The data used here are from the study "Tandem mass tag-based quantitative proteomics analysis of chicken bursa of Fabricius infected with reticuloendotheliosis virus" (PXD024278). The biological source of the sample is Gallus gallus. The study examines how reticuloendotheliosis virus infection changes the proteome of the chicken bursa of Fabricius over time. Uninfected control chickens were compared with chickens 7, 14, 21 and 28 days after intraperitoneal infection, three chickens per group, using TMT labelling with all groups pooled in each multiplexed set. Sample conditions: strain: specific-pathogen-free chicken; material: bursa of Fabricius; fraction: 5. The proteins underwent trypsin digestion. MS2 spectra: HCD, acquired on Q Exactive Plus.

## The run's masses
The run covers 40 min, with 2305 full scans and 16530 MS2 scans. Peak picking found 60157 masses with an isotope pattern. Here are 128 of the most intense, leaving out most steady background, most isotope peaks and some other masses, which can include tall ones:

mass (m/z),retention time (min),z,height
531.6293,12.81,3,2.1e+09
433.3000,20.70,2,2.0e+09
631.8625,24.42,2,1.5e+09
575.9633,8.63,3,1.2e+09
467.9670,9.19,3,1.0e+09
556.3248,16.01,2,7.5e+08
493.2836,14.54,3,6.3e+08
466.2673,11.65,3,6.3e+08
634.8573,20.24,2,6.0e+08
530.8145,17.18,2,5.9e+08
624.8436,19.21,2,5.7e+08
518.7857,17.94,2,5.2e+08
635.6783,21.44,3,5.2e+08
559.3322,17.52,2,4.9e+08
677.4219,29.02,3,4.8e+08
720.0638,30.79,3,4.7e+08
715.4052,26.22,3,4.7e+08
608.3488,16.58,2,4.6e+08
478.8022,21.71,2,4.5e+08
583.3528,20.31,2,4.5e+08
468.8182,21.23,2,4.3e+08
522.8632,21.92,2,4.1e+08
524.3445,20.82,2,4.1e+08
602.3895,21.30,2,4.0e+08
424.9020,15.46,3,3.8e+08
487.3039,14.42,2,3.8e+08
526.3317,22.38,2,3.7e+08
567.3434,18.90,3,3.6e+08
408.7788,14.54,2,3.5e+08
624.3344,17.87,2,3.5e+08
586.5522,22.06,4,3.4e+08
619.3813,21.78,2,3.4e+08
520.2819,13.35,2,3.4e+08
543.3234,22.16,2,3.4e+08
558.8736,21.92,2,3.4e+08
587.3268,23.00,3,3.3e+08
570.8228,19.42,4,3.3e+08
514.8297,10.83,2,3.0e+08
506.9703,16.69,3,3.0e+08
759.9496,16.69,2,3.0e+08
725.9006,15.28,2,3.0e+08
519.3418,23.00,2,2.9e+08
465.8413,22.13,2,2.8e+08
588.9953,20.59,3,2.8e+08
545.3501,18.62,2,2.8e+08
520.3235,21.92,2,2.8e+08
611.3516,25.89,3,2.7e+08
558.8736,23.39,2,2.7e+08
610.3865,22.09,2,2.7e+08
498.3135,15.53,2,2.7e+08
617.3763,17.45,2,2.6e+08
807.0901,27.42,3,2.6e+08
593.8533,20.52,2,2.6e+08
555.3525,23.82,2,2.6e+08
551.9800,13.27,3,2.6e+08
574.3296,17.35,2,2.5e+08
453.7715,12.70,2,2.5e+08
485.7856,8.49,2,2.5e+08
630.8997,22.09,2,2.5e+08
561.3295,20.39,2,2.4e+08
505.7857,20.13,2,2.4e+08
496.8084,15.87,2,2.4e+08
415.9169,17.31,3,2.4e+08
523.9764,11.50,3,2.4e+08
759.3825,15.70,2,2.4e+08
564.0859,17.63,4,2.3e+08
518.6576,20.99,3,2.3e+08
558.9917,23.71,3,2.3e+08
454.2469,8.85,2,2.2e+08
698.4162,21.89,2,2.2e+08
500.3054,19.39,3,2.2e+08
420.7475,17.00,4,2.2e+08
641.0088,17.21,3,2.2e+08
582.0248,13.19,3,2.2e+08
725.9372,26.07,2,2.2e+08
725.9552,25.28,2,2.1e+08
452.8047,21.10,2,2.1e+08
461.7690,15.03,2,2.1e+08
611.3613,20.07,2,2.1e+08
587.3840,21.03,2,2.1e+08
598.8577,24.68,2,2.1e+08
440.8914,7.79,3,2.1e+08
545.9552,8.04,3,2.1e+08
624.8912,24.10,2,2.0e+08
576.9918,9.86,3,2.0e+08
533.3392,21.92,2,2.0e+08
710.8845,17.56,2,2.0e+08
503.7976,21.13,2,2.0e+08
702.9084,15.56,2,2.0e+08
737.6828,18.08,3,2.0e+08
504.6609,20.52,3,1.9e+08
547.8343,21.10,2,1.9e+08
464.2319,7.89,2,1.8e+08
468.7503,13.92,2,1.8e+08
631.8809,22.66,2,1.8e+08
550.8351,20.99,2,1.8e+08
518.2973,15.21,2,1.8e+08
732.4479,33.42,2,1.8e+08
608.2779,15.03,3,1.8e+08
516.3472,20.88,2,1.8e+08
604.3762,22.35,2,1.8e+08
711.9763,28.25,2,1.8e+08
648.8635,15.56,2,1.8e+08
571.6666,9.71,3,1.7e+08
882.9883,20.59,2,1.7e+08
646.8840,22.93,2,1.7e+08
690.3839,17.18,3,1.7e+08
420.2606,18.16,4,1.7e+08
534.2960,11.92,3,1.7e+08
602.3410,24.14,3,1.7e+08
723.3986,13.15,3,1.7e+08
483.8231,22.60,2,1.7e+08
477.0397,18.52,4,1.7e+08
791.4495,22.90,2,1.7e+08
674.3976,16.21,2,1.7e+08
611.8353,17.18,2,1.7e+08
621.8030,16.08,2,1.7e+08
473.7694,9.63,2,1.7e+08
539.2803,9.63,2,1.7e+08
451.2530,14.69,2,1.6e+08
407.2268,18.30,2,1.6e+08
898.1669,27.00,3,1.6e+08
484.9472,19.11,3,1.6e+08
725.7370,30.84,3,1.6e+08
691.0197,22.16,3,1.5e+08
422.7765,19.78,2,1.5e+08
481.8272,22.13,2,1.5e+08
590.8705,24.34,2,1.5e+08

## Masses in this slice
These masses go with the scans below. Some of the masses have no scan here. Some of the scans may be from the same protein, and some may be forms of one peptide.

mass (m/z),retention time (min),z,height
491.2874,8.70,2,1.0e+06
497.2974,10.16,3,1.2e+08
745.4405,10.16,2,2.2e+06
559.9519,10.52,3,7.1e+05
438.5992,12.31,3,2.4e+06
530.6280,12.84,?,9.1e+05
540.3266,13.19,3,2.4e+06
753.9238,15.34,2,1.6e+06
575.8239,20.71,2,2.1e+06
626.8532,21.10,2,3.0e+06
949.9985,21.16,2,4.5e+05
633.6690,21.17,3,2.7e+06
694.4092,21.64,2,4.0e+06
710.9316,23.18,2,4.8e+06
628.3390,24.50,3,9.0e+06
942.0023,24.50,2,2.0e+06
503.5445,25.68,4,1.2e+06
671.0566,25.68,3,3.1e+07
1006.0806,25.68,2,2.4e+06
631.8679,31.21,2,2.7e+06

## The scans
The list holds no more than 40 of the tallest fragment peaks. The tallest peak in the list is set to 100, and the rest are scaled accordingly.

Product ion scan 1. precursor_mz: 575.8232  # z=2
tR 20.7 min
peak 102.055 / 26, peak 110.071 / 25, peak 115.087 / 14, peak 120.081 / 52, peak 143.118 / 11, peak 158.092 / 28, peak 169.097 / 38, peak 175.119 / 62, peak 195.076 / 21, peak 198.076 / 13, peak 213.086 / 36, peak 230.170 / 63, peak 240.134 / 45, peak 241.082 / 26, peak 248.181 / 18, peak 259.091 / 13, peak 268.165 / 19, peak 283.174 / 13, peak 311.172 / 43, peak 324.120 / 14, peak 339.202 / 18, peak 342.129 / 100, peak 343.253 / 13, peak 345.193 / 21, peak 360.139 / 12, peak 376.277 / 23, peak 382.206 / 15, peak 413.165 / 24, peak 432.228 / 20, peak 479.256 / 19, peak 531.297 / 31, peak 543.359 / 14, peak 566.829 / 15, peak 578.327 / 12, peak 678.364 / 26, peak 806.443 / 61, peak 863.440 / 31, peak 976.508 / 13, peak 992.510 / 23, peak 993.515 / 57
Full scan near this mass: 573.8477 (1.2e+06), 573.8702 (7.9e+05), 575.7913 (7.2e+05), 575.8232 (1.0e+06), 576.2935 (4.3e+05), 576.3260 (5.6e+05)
Peak identities:
- F immonium, 120.081
- y1-NH3, 158.092
- y1, 175.119
- tag ion, 230.170
- b1, 345.193
- b2, 432.228
- b3, 531.297
- b4, 678.364
- y7, 806.443
- b6, 863.440
Interpretation: [+229.1629]-DSVFQGLR
Assignment confidence: 85%
From: Dihydropyrimidine dehydrogenase [NADP(+)] (DPYD, A0A8V0ZWJ2)

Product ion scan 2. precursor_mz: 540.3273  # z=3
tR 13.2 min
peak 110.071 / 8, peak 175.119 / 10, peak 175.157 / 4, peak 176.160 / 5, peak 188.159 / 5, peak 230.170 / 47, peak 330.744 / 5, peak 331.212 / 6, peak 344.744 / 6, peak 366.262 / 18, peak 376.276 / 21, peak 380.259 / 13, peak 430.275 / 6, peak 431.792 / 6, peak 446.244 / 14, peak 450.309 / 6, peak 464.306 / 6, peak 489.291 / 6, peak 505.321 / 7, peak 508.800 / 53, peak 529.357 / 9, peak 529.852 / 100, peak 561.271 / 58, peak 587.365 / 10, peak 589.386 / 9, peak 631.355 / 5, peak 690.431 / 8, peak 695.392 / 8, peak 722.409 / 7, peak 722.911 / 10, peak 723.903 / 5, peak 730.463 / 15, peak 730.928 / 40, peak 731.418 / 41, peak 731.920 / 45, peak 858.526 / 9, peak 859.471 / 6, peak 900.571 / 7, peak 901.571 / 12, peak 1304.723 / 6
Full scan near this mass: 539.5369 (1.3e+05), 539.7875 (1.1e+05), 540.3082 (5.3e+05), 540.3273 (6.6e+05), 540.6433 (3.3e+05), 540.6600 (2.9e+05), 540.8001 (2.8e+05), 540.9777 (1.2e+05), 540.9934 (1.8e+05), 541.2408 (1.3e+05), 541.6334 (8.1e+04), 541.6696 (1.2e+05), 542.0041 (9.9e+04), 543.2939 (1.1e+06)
Peak identities:
- tag ion, 230.170
- y1, 376.276
- y3^2, 431.792
- b2, 446.244
- y2, 505.321
- y5^2, 529.852
- b3, 561.271
- y6^2, 587.365
Interpretation: [+229.1629]-TDDPVK[+229.1629]EK[+229.1629]
Assignment confidence: 99%
From: Zinc finger MYND-type containing 8 (ZMYND8, A0A8V1A2C2)

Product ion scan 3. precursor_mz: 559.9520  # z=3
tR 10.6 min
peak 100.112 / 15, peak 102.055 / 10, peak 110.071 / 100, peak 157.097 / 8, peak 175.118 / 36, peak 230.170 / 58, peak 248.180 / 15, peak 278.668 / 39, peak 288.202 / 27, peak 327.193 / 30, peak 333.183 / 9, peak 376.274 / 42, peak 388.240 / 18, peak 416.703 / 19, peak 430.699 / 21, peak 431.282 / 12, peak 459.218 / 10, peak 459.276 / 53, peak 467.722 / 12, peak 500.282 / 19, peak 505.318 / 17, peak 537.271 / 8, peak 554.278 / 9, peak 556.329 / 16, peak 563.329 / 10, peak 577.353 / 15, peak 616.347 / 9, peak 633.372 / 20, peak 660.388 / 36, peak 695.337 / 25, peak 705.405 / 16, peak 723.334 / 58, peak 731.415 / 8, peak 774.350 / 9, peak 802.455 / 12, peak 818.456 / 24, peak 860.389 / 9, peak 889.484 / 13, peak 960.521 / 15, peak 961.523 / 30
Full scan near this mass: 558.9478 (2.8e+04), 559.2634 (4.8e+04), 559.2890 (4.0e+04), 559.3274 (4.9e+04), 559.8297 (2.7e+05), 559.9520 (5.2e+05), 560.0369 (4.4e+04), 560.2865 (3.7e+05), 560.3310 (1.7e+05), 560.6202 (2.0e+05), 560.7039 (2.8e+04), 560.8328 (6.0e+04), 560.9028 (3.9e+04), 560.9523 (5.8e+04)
Peak identities:
- E immonium, 102.055
- H immonium, 110.071
- tag ion, 230.170
- y1, 376.274
- b5^2, 430.699
- y2, 505.318
- b2, 537.271
- parent-NH3^3, 554.278
- y3-NH3, 616.347
- y3, 633.372
- a4, 695.337
- b4, 723.334
- y5, 818.456
- b5, 860.389
Interpretation: [+229.1629]-FC[+57.0215]GEHGQQEK[+229.1629]
Assignment confidence: 99%
From: tRNA:m(4)X modification enzyme TRM13 (TRMT13, A0A8V0ZWQ4)

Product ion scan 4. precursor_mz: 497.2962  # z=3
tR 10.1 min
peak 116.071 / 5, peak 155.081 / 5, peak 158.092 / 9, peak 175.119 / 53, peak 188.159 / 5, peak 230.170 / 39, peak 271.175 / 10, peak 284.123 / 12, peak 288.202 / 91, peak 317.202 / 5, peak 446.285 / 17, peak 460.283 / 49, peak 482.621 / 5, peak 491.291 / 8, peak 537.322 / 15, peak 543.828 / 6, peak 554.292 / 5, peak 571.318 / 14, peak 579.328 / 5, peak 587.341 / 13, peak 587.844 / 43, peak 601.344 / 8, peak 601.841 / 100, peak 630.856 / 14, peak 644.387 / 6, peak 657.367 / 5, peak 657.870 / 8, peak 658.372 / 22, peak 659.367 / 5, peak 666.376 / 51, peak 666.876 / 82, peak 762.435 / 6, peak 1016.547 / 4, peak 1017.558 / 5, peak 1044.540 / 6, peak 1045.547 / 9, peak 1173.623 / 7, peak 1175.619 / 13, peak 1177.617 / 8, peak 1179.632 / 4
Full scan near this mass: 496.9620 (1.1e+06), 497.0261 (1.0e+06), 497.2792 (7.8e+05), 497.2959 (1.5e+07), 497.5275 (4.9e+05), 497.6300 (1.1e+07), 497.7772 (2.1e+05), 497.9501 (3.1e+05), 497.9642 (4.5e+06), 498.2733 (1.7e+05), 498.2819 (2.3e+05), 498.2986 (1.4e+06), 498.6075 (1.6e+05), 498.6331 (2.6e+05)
Peak identities:
- int PG, 155.081
- y1-NH3, 158.092
- y1, 175.119
- tag ion, 230.170
- y2-NH3, 271.175
- int PGE, 284.123
- y2, 288.202
- b1, 317.202
- b5^2, 460.283
- parent-H2O^3, 491.291
- b7^2, 537.322
- y8^2, 543.828
- y5-NH3, 554.292
- y5, 571.318
- y9^2, 587.341
- b8^2, 601.841
Interpretation: [+229.1629]-SSGTK[+229.1629]PGEIR
Assignment confidence: 99%
From: Hematological and neurological expressed 1 protein (RCJMB04_2l14, Q5ZMA4)

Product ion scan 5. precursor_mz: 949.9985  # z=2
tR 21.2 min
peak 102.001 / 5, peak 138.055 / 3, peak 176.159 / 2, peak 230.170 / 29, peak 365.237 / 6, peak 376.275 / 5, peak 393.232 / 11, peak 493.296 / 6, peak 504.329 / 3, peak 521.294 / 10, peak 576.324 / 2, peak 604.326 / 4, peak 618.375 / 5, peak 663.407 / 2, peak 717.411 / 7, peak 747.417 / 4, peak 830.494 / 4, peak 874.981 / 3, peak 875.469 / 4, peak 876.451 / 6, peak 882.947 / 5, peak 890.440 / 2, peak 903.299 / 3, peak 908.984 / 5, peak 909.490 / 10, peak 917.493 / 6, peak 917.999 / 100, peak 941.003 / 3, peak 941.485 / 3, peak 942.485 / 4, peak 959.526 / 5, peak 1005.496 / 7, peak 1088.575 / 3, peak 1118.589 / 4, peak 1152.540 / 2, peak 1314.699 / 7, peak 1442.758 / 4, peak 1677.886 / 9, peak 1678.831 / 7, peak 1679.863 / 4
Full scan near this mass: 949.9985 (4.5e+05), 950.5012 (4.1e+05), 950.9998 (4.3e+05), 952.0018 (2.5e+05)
Peak identities:
- tag ion, 230.170
- a1, 365.237
- y1, 376.275
- b1, 393.232
- a2, 493.296
- y2, 504.329
- b2, 521.294
- b3-CH4SO, 604.326
- y3, 618.375
- b4-CH4SO, 717.411
- y4, 747.417
- b5-CH4SO, 830.494
- y5, 876.451
- parent-CH4SO^2, 917.999
- parent-H2O^2, 941.003
- parent-NH3^2, 941.485
- y6, 1005.496
- b7-CH4SO, 1088.575
- y7, 1118.589
- y9-CH4SO, 1314.699
- y10-CH4SO, 1442.758
Interpretation: [+229.1629]-YQM[+15.9949]LIEEENQK[+229.1629]
Assignment confidence: 99%
From: Ubiquitin carboxyl-terminal hydrolase (UCHL5, A0A8V0YGG7)

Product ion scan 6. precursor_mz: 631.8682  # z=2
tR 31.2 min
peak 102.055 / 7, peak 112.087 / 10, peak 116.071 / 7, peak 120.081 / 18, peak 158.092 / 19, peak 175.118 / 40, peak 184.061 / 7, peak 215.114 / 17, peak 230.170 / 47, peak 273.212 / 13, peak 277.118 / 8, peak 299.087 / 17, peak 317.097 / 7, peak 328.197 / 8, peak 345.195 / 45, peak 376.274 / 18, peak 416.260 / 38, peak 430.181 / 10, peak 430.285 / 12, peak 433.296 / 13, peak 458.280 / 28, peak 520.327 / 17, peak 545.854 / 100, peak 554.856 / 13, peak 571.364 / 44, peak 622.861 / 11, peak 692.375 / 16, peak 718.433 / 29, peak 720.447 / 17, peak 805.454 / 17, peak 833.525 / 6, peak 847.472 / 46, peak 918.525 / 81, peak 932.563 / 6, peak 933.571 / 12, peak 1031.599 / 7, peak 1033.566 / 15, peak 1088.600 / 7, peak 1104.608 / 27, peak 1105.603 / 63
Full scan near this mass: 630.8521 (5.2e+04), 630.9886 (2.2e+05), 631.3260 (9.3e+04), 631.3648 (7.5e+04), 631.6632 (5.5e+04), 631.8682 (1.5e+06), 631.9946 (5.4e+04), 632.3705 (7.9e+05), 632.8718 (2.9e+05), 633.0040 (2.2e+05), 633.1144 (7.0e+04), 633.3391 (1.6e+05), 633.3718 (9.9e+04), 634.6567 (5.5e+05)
Peak identities:
- E immonium, 102.055
- R-NH3 immonium, 112.087
- F immonium, 120.081
- y1-NH3, 158.092
- y1, 175.118
- y2-NH3, 215.114
- tag ion, 230.170
- int FE, 277.118
- y3-NH3, 328.197
- b1, 345.195
- y4, 416.260
- a2, 430.285
- b2, 458.280
- b3, 571.364
- parent-H2O^2, 622.861
- y6, 692.375
- b4, 718.433
- y7, 805.454
- b5, 847.472
- b7, 1031.599
Interpretation: [+229.1629]-DLLFEALGR
Assignment confidence: 99%
From: Phenylalanine--tRNA ligase beta subunit (FARSB, Q5ZJ61)

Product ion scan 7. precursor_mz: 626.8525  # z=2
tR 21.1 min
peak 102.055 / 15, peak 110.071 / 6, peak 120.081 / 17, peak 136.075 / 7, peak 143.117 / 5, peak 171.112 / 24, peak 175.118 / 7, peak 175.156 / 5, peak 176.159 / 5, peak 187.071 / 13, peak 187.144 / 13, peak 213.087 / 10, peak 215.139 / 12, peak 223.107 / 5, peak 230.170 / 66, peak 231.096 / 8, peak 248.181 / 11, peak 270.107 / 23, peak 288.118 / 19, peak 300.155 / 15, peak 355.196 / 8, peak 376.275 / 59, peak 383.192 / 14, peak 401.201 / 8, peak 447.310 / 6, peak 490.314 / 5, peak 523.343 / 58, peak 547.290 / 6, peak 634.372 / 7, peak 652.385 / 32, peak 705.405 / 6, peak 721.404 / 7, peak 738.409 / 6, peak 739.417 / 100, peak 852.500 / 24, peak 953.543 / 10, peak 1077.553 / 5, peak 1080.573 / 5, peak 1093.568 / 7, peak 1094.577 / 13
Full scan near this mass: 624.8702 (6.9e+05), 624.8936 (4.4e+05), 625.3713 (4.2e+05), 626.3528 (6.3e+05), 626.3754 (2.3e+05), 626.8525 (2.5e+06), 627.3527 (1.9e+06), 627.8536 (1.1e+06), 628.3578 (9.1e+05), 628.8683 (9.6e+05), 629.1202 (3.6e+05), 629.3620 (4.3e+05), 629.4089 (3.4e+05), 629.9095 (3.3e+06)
Peak identities:
- E immonium, 102.055
- F immonium, 120.081
- a2, 143.117
- b2, 171.112
- int GE, 187.071
- int TL-CO, 187.144
- int ET-H2O, 213.087
- int TL, 215.139
- tag ion, 230.170
- int ET, 231.096
- int GET-H2O, 270.107
- int GET, 288.118
- b3, 300.155
- y1, 376.275
- b4-H2O, 383.192
- b4, 401.201
- y2, 523.343
- y3-H2O, 634.372
- y3, 652.385
- y4-H2O, 721.404
- y4, 739.417
- y5, 852.500
- y6, 953.543
Interpretation: LGETLSEFK[+229.1629]
Assignment confidence: 99%
From: Ubiquitin carboxyl-terminal hydrolase (UCHL5, A0A8V0YGG7)

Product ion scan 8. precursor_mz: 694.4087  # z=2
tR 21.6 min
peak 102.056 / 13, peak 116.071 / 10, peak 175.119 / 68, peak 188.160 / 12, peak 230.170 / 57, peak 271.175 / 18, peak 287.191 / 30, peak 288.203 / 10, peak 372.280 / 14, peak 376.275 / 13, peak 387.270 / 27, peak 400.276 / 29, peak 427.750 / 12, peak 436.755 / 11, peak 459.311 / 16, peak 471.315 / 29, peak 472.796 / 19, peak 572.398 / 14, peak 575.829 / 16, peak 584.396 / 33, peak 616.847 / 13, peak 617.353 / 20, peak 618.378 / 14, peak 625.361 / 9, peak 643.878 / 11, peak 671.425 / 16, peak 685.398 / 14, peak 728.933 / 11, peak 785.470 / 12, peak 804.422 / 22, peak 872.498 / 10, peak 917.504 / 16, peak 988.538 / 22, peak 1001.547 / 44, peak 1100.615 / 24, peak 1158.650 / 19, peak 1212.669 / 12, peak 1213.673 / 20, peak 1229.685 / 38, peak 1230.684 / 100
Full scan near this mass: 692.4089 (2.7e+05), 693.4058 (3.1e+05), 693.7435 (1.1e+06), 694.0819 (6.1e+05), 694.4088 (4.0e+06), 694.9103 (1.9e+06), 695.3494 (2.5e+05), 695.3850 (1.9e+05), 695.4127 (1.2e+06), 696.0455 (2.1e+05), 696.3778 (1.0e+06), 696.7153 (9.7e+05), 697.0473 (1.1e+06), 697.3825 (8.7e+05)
Peak identities:
- E immonium, 102.056
- y1, 175.119
- tag ion, 230.170
- y2-NH3, 271.175
- b1, 287.191
- y2, 288.203
- a2, 372.280
- y3, 387.270
- b2, 400.276
- b3, 471.315
- b4, 584.396
- b5, 671.425
- parent-H2O^2, 685.398
- b6, 785.470
- y7, 804.422
- b7, 872.498
- y8, 917.504
- y9, 988.538
- b8, 1001.547
- b9, 1100.615
Interpretation: [+229.1629]-GLALSNSEVIR
Assignment confidence: 99%
From: Ubiquitin carboxyl-terminal hydrolase (UCHL5, A0A8V0YGG7)

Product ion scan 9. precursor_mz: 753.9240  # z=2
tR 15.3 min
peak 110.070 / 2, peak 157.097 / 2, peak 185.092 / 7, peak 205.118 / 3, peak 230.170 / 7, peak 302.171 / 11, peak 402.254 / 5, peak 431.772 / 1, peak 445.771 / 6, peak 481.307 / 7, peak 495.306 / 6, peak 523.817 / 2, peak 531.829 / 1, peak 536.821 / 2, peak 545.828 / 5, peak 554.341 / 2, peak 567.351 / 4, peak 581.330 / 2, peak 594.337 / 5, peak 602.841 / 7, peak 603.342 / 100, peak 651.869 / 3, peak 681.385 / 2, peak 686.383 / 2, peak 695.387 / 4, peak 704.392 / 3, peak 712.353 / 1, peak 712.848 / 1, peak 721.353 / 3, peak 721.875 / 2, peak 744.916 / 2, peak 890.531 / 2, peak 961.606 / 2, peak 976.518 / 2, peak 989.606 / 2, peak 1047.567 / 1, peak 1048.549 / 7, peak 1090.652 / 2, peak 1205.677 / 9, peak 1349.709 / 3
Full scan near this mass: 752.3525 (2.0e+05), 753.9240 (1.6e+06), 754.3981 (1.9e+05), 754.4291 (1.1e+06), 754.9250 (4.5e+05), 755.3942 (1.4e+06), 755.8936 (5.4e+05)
Peak identities:
- int PS-CO, 157.097
- int PS, 185.092
- y2, 205.118
- tag ion, 230.170
- y3, 302.171
- b5^2, 495.306
- b6-H2O^2, 536.821
- b6^2, 545.828
- b7-H2O^2, 594.337
- b7^2, 603.342
- b8^2, 651.869
- b9-H2O^2, 686.383
- b9^2, 695.387
- parent-H2O^2, 744.916
- b4, 890.531
- a5, 961.606
- b5, 989.606
- b6, 1090.652
- b7, 1205.677
Interpretation: [+229.1629]-SK[+229.1629]ESVTDPSV
Assignment confidence: 99%
From: Zinc finger MYND-type containing 8 (ZMYND8, A0A8V1A2C2)

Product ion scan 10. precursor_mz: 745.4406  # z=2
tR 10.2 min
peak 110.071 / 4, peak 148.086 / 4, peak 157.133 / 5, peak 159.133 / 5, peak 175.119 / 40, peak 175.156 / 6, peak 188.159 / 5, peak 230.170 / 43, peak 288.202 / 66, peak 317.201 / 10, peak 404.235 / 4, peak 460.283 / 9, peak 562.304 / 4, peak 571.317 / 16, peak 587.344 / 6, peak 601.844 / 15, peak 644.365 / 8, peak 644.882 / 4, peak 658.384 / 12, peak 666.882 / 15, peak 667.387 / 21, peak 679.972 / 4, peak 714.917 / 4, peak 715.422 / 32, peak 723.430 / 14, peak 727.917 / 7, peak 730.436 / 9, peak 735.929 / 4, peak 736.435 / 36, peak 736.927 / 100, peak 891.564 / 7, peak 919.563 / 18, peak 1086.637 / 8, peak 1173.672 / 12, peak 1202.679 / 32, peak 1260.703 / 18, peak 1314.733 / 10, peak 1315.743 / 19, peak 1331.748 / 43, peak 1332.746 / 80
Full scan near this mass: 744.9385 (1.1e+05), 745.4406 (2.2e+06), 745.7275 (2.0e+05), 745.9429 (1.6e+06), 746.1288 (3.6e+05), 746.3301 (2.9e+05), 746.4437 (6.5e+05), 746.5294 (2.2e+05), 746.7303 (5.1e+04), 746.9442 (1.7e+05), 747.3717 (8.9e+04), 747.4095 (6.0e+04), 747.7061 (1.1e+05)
Same neutral mass as scan 4, at another charge and at about the same time. Recurring here: that scan's b1, b5^2, b8^2, y1, y2, y5 and y9^2.
Peak identities:
- y1, 175.119
- tag ion, 230.170
- y2, 288.202
- b1, 317.201
- b2, 404.235
- b5^2, 460.283
- b4, 562.304
- y5, 571.317
- y9^2, 587.344
- b8^2, 601.844
- b9^2, 658.384
- parent-H2O^2, 736.435
- parent-NH3^2, 736.927
- a5, 891.564
- b5, 919.563
- y8, 1086.637
- y9, 1173.672
- b8, 1202.679
- b9, 1315.743
Interpretation: [+229.1629]-SSGTK[+229.1629]PGEIR
Assignment confidence: 99%
From: Hematological and neurological expressed 1 protein (RCJMB04_2l14, Q5ZMA4)

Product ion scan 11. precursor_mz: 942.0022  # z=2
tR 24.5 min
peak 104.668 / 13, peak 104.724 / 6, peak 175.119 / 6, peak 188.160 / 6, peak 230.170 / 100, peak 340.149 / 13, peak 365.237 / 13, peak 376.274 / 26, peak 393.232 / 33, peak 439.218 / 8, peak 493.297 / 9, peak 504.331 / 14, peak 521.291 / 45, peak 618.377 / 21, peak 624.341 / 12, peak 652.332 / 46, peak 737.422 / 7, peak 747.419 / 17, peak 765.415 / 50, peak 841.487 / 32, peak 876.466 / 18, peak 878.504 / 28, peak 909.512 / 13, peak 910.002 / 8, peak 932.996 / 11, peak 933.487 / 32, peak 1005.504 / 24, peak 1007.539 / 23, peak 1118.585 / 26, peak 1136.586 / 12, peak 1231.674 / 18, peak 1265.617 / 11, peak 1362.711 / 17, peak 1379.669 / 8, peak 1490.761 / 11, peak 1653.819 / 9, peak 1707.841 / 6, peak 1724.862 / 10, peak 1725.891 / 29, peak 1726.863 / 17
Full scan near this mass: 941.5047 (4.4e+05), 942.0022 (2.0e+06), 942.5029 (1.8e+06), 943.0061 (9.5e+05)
Against scan 5, the neutral mass is about 15.99 Da lighter. The peaks in common include scan 5's b2, y1, y2, y3, y4, y5, y6 and y7.
Peak identities:
- tag ion, 230.170
- a1, 365.237
- y1, 376.274
- b1, 393.232
- a2, 493.297
- y2, 504.331
- b2, 521.291
- y3, 618.377
- a3, 624.341
- b3, 652.332
- a4, 737.422
- y4, 747.419
- b4, 765.415
- y5, 876.466
- b5, 878.504
- parent-H2O^2, 932.996
- parent-NH3^2, 933.487
- y6, 1005.504
- b6, 1007.539
- y7, 1118.585
- b7, 1136.586
- y8, 1231.674
- b8, 1265.617
- y9, 1362.711
- b9, 1379.669
- y10, 1490.761
Interpretation: [+229.1629]-YQMLIEEENQK[+229.1629]
Assignment confidence: 99%
From: Ubiquitin carboxyl-terminal hydrolase (UCHL5, A0A8V0YGG7)

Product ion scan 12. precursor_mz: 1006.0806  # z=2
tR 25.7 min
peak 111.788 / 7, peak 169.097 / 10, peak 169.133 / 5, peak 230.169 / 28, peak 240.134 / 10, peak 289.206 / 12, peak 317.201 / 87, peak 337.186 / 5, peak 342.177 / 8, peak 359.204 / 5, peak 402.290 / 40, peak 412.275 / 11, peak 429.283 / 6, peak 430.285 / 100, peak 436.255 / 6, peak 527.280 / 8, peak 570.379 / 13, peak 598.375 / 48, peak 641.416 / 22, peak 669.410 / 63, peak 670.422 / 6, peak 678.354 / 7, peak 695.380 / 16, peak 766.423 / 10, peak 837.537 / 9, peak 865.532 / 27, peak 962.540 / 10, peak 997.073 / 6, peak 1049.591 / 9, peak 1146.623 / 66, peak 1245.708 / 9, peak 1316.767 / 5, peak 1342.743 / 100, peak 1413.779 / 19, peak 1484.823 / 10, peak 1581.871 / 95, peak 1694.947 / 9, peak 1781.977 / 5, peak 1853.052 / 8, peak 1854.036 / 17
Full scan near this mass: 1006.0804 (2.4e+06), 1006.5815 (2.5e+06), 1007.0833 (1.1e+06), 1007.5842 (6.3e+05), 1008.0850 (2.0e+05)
Peak identities:
- int PA, 169.097
- tag ion, 230.169
- int PAA, 240.134
- a1, 289.206
- b1, 317.201
- int PAAP, 337.186
- y3-NH3, 342.177
- y3, 359.204
- a2, 402.290
- b2-H2O, 412.275
- b2, 430.285
- int PAAPV, 436.255
- a4, 570.379
- b4, 598.375
- a5, 641.416
- b5, 669.410
- y7-NH3, 678.354
- y7, 695.380
- y8, 766.423
- a7, 837.537
- b7, 865.532
- y10, 962.540
- parent-H2O^2, 997.073
- y12, 1146.623
- b12, 1316.767
- y14, 1342.743
- y15, 1413.779
- y16, 1484.823
- y17, 1581.871
- y18, 1694.947
Interpretation: [+229.1629]-SLPAAPVPSPVAPAPAPSR
Assignment confidence: 99%
From: Hematological and neurological expressed 1 protein (RCJMB04_2l14, Q5ZMA4)

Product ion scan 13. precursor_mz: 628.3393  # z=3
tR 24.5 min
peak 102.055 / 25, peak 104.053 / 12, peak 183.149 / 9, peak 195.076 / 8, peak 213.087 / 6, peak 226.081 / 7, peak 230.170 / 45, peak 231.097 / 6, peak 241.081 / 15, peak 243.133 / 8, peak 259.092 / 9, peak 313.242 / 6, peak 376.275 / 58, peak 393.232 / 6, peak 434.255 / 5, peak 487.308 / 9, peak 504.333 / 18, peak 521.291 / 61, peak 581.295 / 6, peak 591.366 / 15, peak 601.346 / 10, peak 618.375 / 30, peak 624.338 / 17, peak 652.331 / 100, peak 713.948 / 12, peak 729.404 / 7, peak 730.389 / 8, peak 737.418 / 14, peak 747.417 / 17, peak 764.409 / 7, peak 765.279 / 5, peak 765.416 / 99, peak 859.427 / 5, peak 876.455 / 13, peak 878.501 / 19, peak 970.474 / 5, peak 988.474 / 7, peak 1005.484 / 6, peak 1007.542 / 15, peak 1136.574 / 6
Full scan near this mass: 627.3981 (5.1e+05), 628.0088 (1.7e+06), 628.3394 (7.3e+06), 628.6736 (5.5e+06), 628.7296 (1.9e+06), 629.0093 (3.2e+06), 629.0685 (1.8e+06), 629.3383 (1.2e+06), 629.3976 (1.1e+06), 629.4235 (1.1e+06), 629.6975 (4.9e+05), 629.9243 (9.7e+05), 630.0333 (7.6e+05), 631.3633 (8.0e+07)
Same neutral mass as scan 11, at another charge and at about the same time. Shared peaks include scan 11's b5, b6, b7, y1, y2, y3, y4 and y5.
Peak identities:
- E immonium, 102.055
- M immonium, 104.053
- tag ion, 230.170
- int EE-CO, 231.097
- int EE-H2O, 241.081
- int IE, 243.133
- int EE, 259.092
- y1, 376.275
- b1, 393.232
- y2-NH3, 487.308
- y2, 504.333
- b2, 521.291
- y3-NH3, 601.346
- y3, 618.375
- a3, 624.338
- b3, 652.331
- y4-H2O, 729.404
- y4-NH3, 730.389
- a4, 737.418
- y4, 747.417
- b4, 765.416
- y5-NH3, 859.427
- y5, 876.455
- b5, 878.501
- y6-NH3, 988.474
- b6, 1007.542
- b7, 1136.574
Interpretation: [+229.1629]-YQMLIEEENQK[+229.1629]
Assignment confidence: 99%
From: Ubiquitin carboxyl-terminal hydrolase (UCHL5, A0A8V0YGG7)

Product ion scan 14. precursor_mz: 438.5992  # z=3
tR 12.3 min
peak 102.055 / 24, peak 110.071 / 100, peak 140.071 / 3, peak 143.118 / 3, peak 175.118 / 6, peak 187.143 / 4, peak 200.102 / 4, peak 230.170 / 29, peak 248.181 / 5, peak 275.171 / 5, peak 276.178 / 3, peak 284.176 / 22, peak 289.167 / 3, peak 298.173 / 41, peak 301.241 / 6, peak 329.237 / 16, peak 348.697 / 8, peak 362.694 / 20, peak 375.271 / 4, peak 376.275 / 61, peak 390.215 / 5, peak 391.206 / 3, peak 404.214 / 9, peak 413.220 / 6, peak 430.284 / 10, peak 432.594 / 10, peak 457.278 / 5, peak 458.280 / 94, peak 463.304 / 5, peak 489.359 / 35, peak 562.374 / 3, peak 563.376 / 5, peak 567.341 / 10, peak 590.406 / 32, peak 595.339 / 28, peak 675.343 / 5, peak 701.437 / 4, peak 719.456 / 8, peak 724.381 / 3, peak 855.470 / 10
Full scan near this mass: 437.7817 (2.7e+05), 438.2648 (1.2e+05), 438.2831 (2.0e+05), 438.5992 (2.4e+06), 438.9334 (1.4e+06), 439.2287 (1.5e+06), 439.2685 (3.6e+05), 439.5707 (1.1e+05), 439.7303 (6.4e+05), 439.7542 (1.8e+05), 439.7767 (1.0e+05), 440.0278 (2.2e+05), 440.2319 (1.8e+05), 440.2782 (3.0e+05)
Peak identities:
- E immonium, 102.055
- H immonium, 110.071
- tag ion, 230.170
- b3-H2O^2, 289.167
- b3^2, 298.173
- a1, 301.241
- b1, 329.237
- b4^2, 362.694
- y1, 376.275
- b5-H2O^2, 404.214
- b5^2, 413.220
- a2, 430.284
- parent-H2O^3, 432.594
- b2, 458.280
- y2, 489.359
- a3, 567.341
- y3, 590.406
- b3, 595.339
- y4-H2O, 701.437
- b4, 724.381
Interpretation: [+229.1629]-VEHETLK[+229.1629]
Assignment confidence: 99%
From: Beta-2-microglobulin (B2M, P21611)

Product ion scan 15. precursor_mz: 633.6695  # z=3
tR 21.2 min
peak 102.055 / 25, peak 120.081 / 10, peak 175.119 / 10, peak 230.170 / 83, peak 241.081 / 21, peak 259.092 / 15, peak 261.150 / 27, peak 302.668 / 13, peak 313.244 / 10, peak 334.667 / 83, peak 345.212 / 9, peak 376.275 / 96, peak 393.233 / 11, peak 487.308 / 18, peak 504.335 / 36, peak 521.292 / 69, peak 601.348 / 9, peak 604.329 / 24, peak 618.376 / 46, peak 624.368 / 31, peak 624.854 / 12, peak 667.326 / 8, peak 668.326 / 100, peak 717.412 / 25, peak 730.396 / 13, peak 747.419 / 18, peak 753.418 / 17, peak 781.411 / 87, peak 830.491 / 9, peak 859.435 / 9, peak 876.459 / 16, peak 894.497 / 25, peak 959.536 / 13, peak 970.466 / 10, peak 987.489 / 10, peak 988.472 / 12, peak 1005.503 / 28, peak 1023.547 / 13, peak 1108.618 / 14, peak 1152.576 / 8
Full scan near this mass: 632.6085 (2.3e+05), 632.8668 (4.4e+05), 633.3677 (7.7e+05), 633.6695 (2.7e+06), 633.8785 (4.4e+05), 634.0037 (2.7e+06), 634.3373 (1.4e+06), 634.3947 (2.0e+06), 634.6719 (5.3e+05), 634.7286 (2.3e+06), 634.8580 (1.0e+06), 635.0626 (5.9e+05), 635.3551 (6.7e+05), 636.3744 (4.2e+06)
Same neutral mass as scan 5, in a different charge state and at about the same time. Recurring here: that scan's b1, b2, y1, y2, y3, y4, y5 and y6.
Peak identities:
- E immonium, 102.055
- tag ion, 230.170
- int EE-H2O, 241.081
- int EE, 259.092
- y1, 376.275
- b1, 393.233
- y2-NH3, 487.308
- y2, 504.335
- b2, 521.292
- y3-NH3, 601.348
- b3-CH4SO, 604.329
- y3, 618.376
- b3, 668.326
- b4-CH4SO, 717.412
- y4-NH3, 730.396
- y4, 747.419
- a4, 753.418
- b4, 781.411
- b5-CH4SO, 830.491
- y5-NH3, 859.435
- y5, 876.459
- b5, 894.497
- b6-CH4SO, 959.536
- y6-H2O, 987.489
- y6-NH3, 988.472
- y6, 1005.503
- b7, 1152.576
Interpretation: [+229.1629]-YQM[+15.9949]LIEEENQK[+229.1629]
Assignment confidence: 99%
From: Ubiquitin carboxyl-terminal hydrolase (UCHL5, A0A8V0YGG7)

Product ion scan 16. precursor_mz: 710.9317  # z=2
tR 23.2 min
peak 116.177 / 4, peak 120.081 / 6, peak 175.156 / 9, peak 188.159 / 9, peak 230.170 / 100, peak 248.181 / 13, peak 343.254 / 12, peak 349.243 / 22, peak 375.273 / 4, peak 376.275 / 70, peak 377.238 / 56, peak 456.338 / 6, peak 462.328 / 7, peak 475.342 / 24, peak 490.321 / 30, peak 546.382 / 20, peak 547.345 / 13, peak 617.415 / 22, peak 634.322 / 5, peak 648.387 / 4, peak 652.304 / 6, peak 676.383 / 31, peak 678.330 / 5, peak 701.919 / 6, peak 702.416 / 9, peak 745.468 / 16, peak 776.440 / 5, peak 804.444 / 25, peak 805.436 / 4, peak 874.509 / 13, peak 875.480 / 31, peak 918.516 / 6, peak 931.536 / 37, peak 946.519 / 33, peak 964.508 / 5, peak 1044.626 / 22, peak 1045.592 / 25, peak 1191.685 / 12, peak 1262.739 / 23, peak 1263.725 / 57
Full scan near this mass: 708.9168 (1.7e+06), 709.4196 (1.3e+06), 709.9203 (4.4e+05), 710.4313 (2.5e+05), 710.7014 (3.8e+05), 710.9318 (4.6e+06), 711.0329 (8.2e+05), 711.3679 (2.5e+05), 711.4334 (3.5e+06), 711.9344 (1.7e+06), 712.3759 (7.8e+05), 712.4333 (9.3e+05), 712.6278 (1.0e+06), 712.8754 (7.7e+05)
Peak identities:
- F immonium, 120.081
- tag ion, 230.170
- a1, 349.243
- y1, 376.275
- b1, 377.238
- a2, 462.328
- y2, 475.342
- b2, 490.321
- y3, 546.382
- b3, 547.345
- y4, 617.415
- a4, 648.387
- b4, 676.383
- parent-H2O^2, 701.919
- parent-NH3^2, 702.416
- y5, 745.468
- b5, 804.444
- y6, 874.509
- b6, 875.480
- y7, 931.536
- b7, 946.519
- y8, 1044.626
- b8, 1045.592
Interpretation: [+229.1629]-FLGEQAAVK[+229.1629]
Assignment confidence: 99%
From: Trafficking protein particle complex subunit 12 (TRAPPC12, A0A8V0XFJ5)

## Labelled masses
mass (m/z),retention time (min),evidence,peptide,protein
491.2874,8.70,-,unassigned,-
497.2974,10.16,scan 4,[+229.1629]-SSGTK[+229.1629]PGEIR,Hematological and neurological expressed 1 protein (Q5ZMA4)
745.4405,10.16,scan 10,[+229.1629]-SSGTK[+229.1629]PGEIR,Hematological and neurological expressed 1 protein (Q5ZMA4)
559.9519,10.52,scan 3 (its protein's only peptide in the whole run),[+229.1629]-FC[+57.0215]GEHGQQEK[+229.1629],TRMT13 (rests on one peptide)
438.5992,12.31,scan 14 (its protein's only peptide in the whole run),[+229.1629]-VEHETLK[+229.1629],B2M (rests on one peptide)
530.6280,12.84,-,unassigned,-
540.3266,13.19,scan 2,[+229.1629]-TDDPVK[+229.1629]EK[+229.1629],ZMYND8
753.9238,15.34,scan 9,[+229.1629]-SK[+229.1629]ESVTDPSV,ZMYND8
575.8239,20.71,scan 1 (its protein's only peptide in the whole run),[+229.1629]-DSVFQGLR,DPYD (rests on one peptide)
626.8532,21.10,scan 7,LGETLSEFK[+229.1629],UCHL5
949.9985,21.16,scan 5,[+229.1629]-YQM[+15.9949]LIEEENQK[+229.1629],UCHL5
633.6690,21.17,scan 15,[+229.1629]-YQM[+15.9949]LIEEENQK[+229.1629],UCHL5
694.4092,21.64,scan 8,[+229.1629]-GLALSNSEVIR,UCHL5
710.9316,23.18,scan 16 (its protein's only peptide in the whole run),[+229.1629]-FLGEQAAVK[+229.1629],TRAPPC12 (rests on one peptide)
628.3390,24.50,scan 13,[+229.1629]-YQMLIEEENQK[+229.1629],UCHL5
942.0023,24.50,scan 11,[+229.1629]-YQMLIEEENQK[+229.1629],UCHL5
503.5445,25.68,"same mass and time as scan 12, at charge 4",[+229.1629]-SLPAAPVPSPVAPAPAPSR,Hematological and neurological expressed 1 protein (Q5ZMA4)
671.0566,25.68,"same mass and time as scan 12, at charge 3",[+229.1629]-SLPAAPVPSPVAPAPAPSR,Hematological and neurological expressed 1 protein (Q5ZMA4)
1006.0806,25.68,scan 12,[+229.1629]-SLPAAPVPSPVAPAPAPSR,Hematological and neurological expressed 1 protein (Q5ZMA4)
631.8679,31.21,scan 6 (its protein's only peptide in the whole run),[+229.1629]-DLLFEALGR,FARSB (rests on one peptide)

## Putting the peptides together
- Scans 2 and 9: 2 peptides of Zinc finger MYND-type containing 8 (ZMYND8, A0A8V1A2C2). These scans cover residues 706-713 and 1158-1167 of its 1167 residues.
- Scans 4, 10 and 12: 2 peptides of Hematological and neurological expressed 1 protein (RCJMB04_2l14, Q5ZMA4). These scans cover residues 65-74 and 125-143 of its 156 residues.
- Scans 5, 7, 8, 11, 13 and 15: 3 peptides of Ubiquitin carboxyl-terminal hydrolase (UCHL5, A0A8V0YGG7). These scans cover residues 121-129, 141-151 and 281-291 of its 343 residues.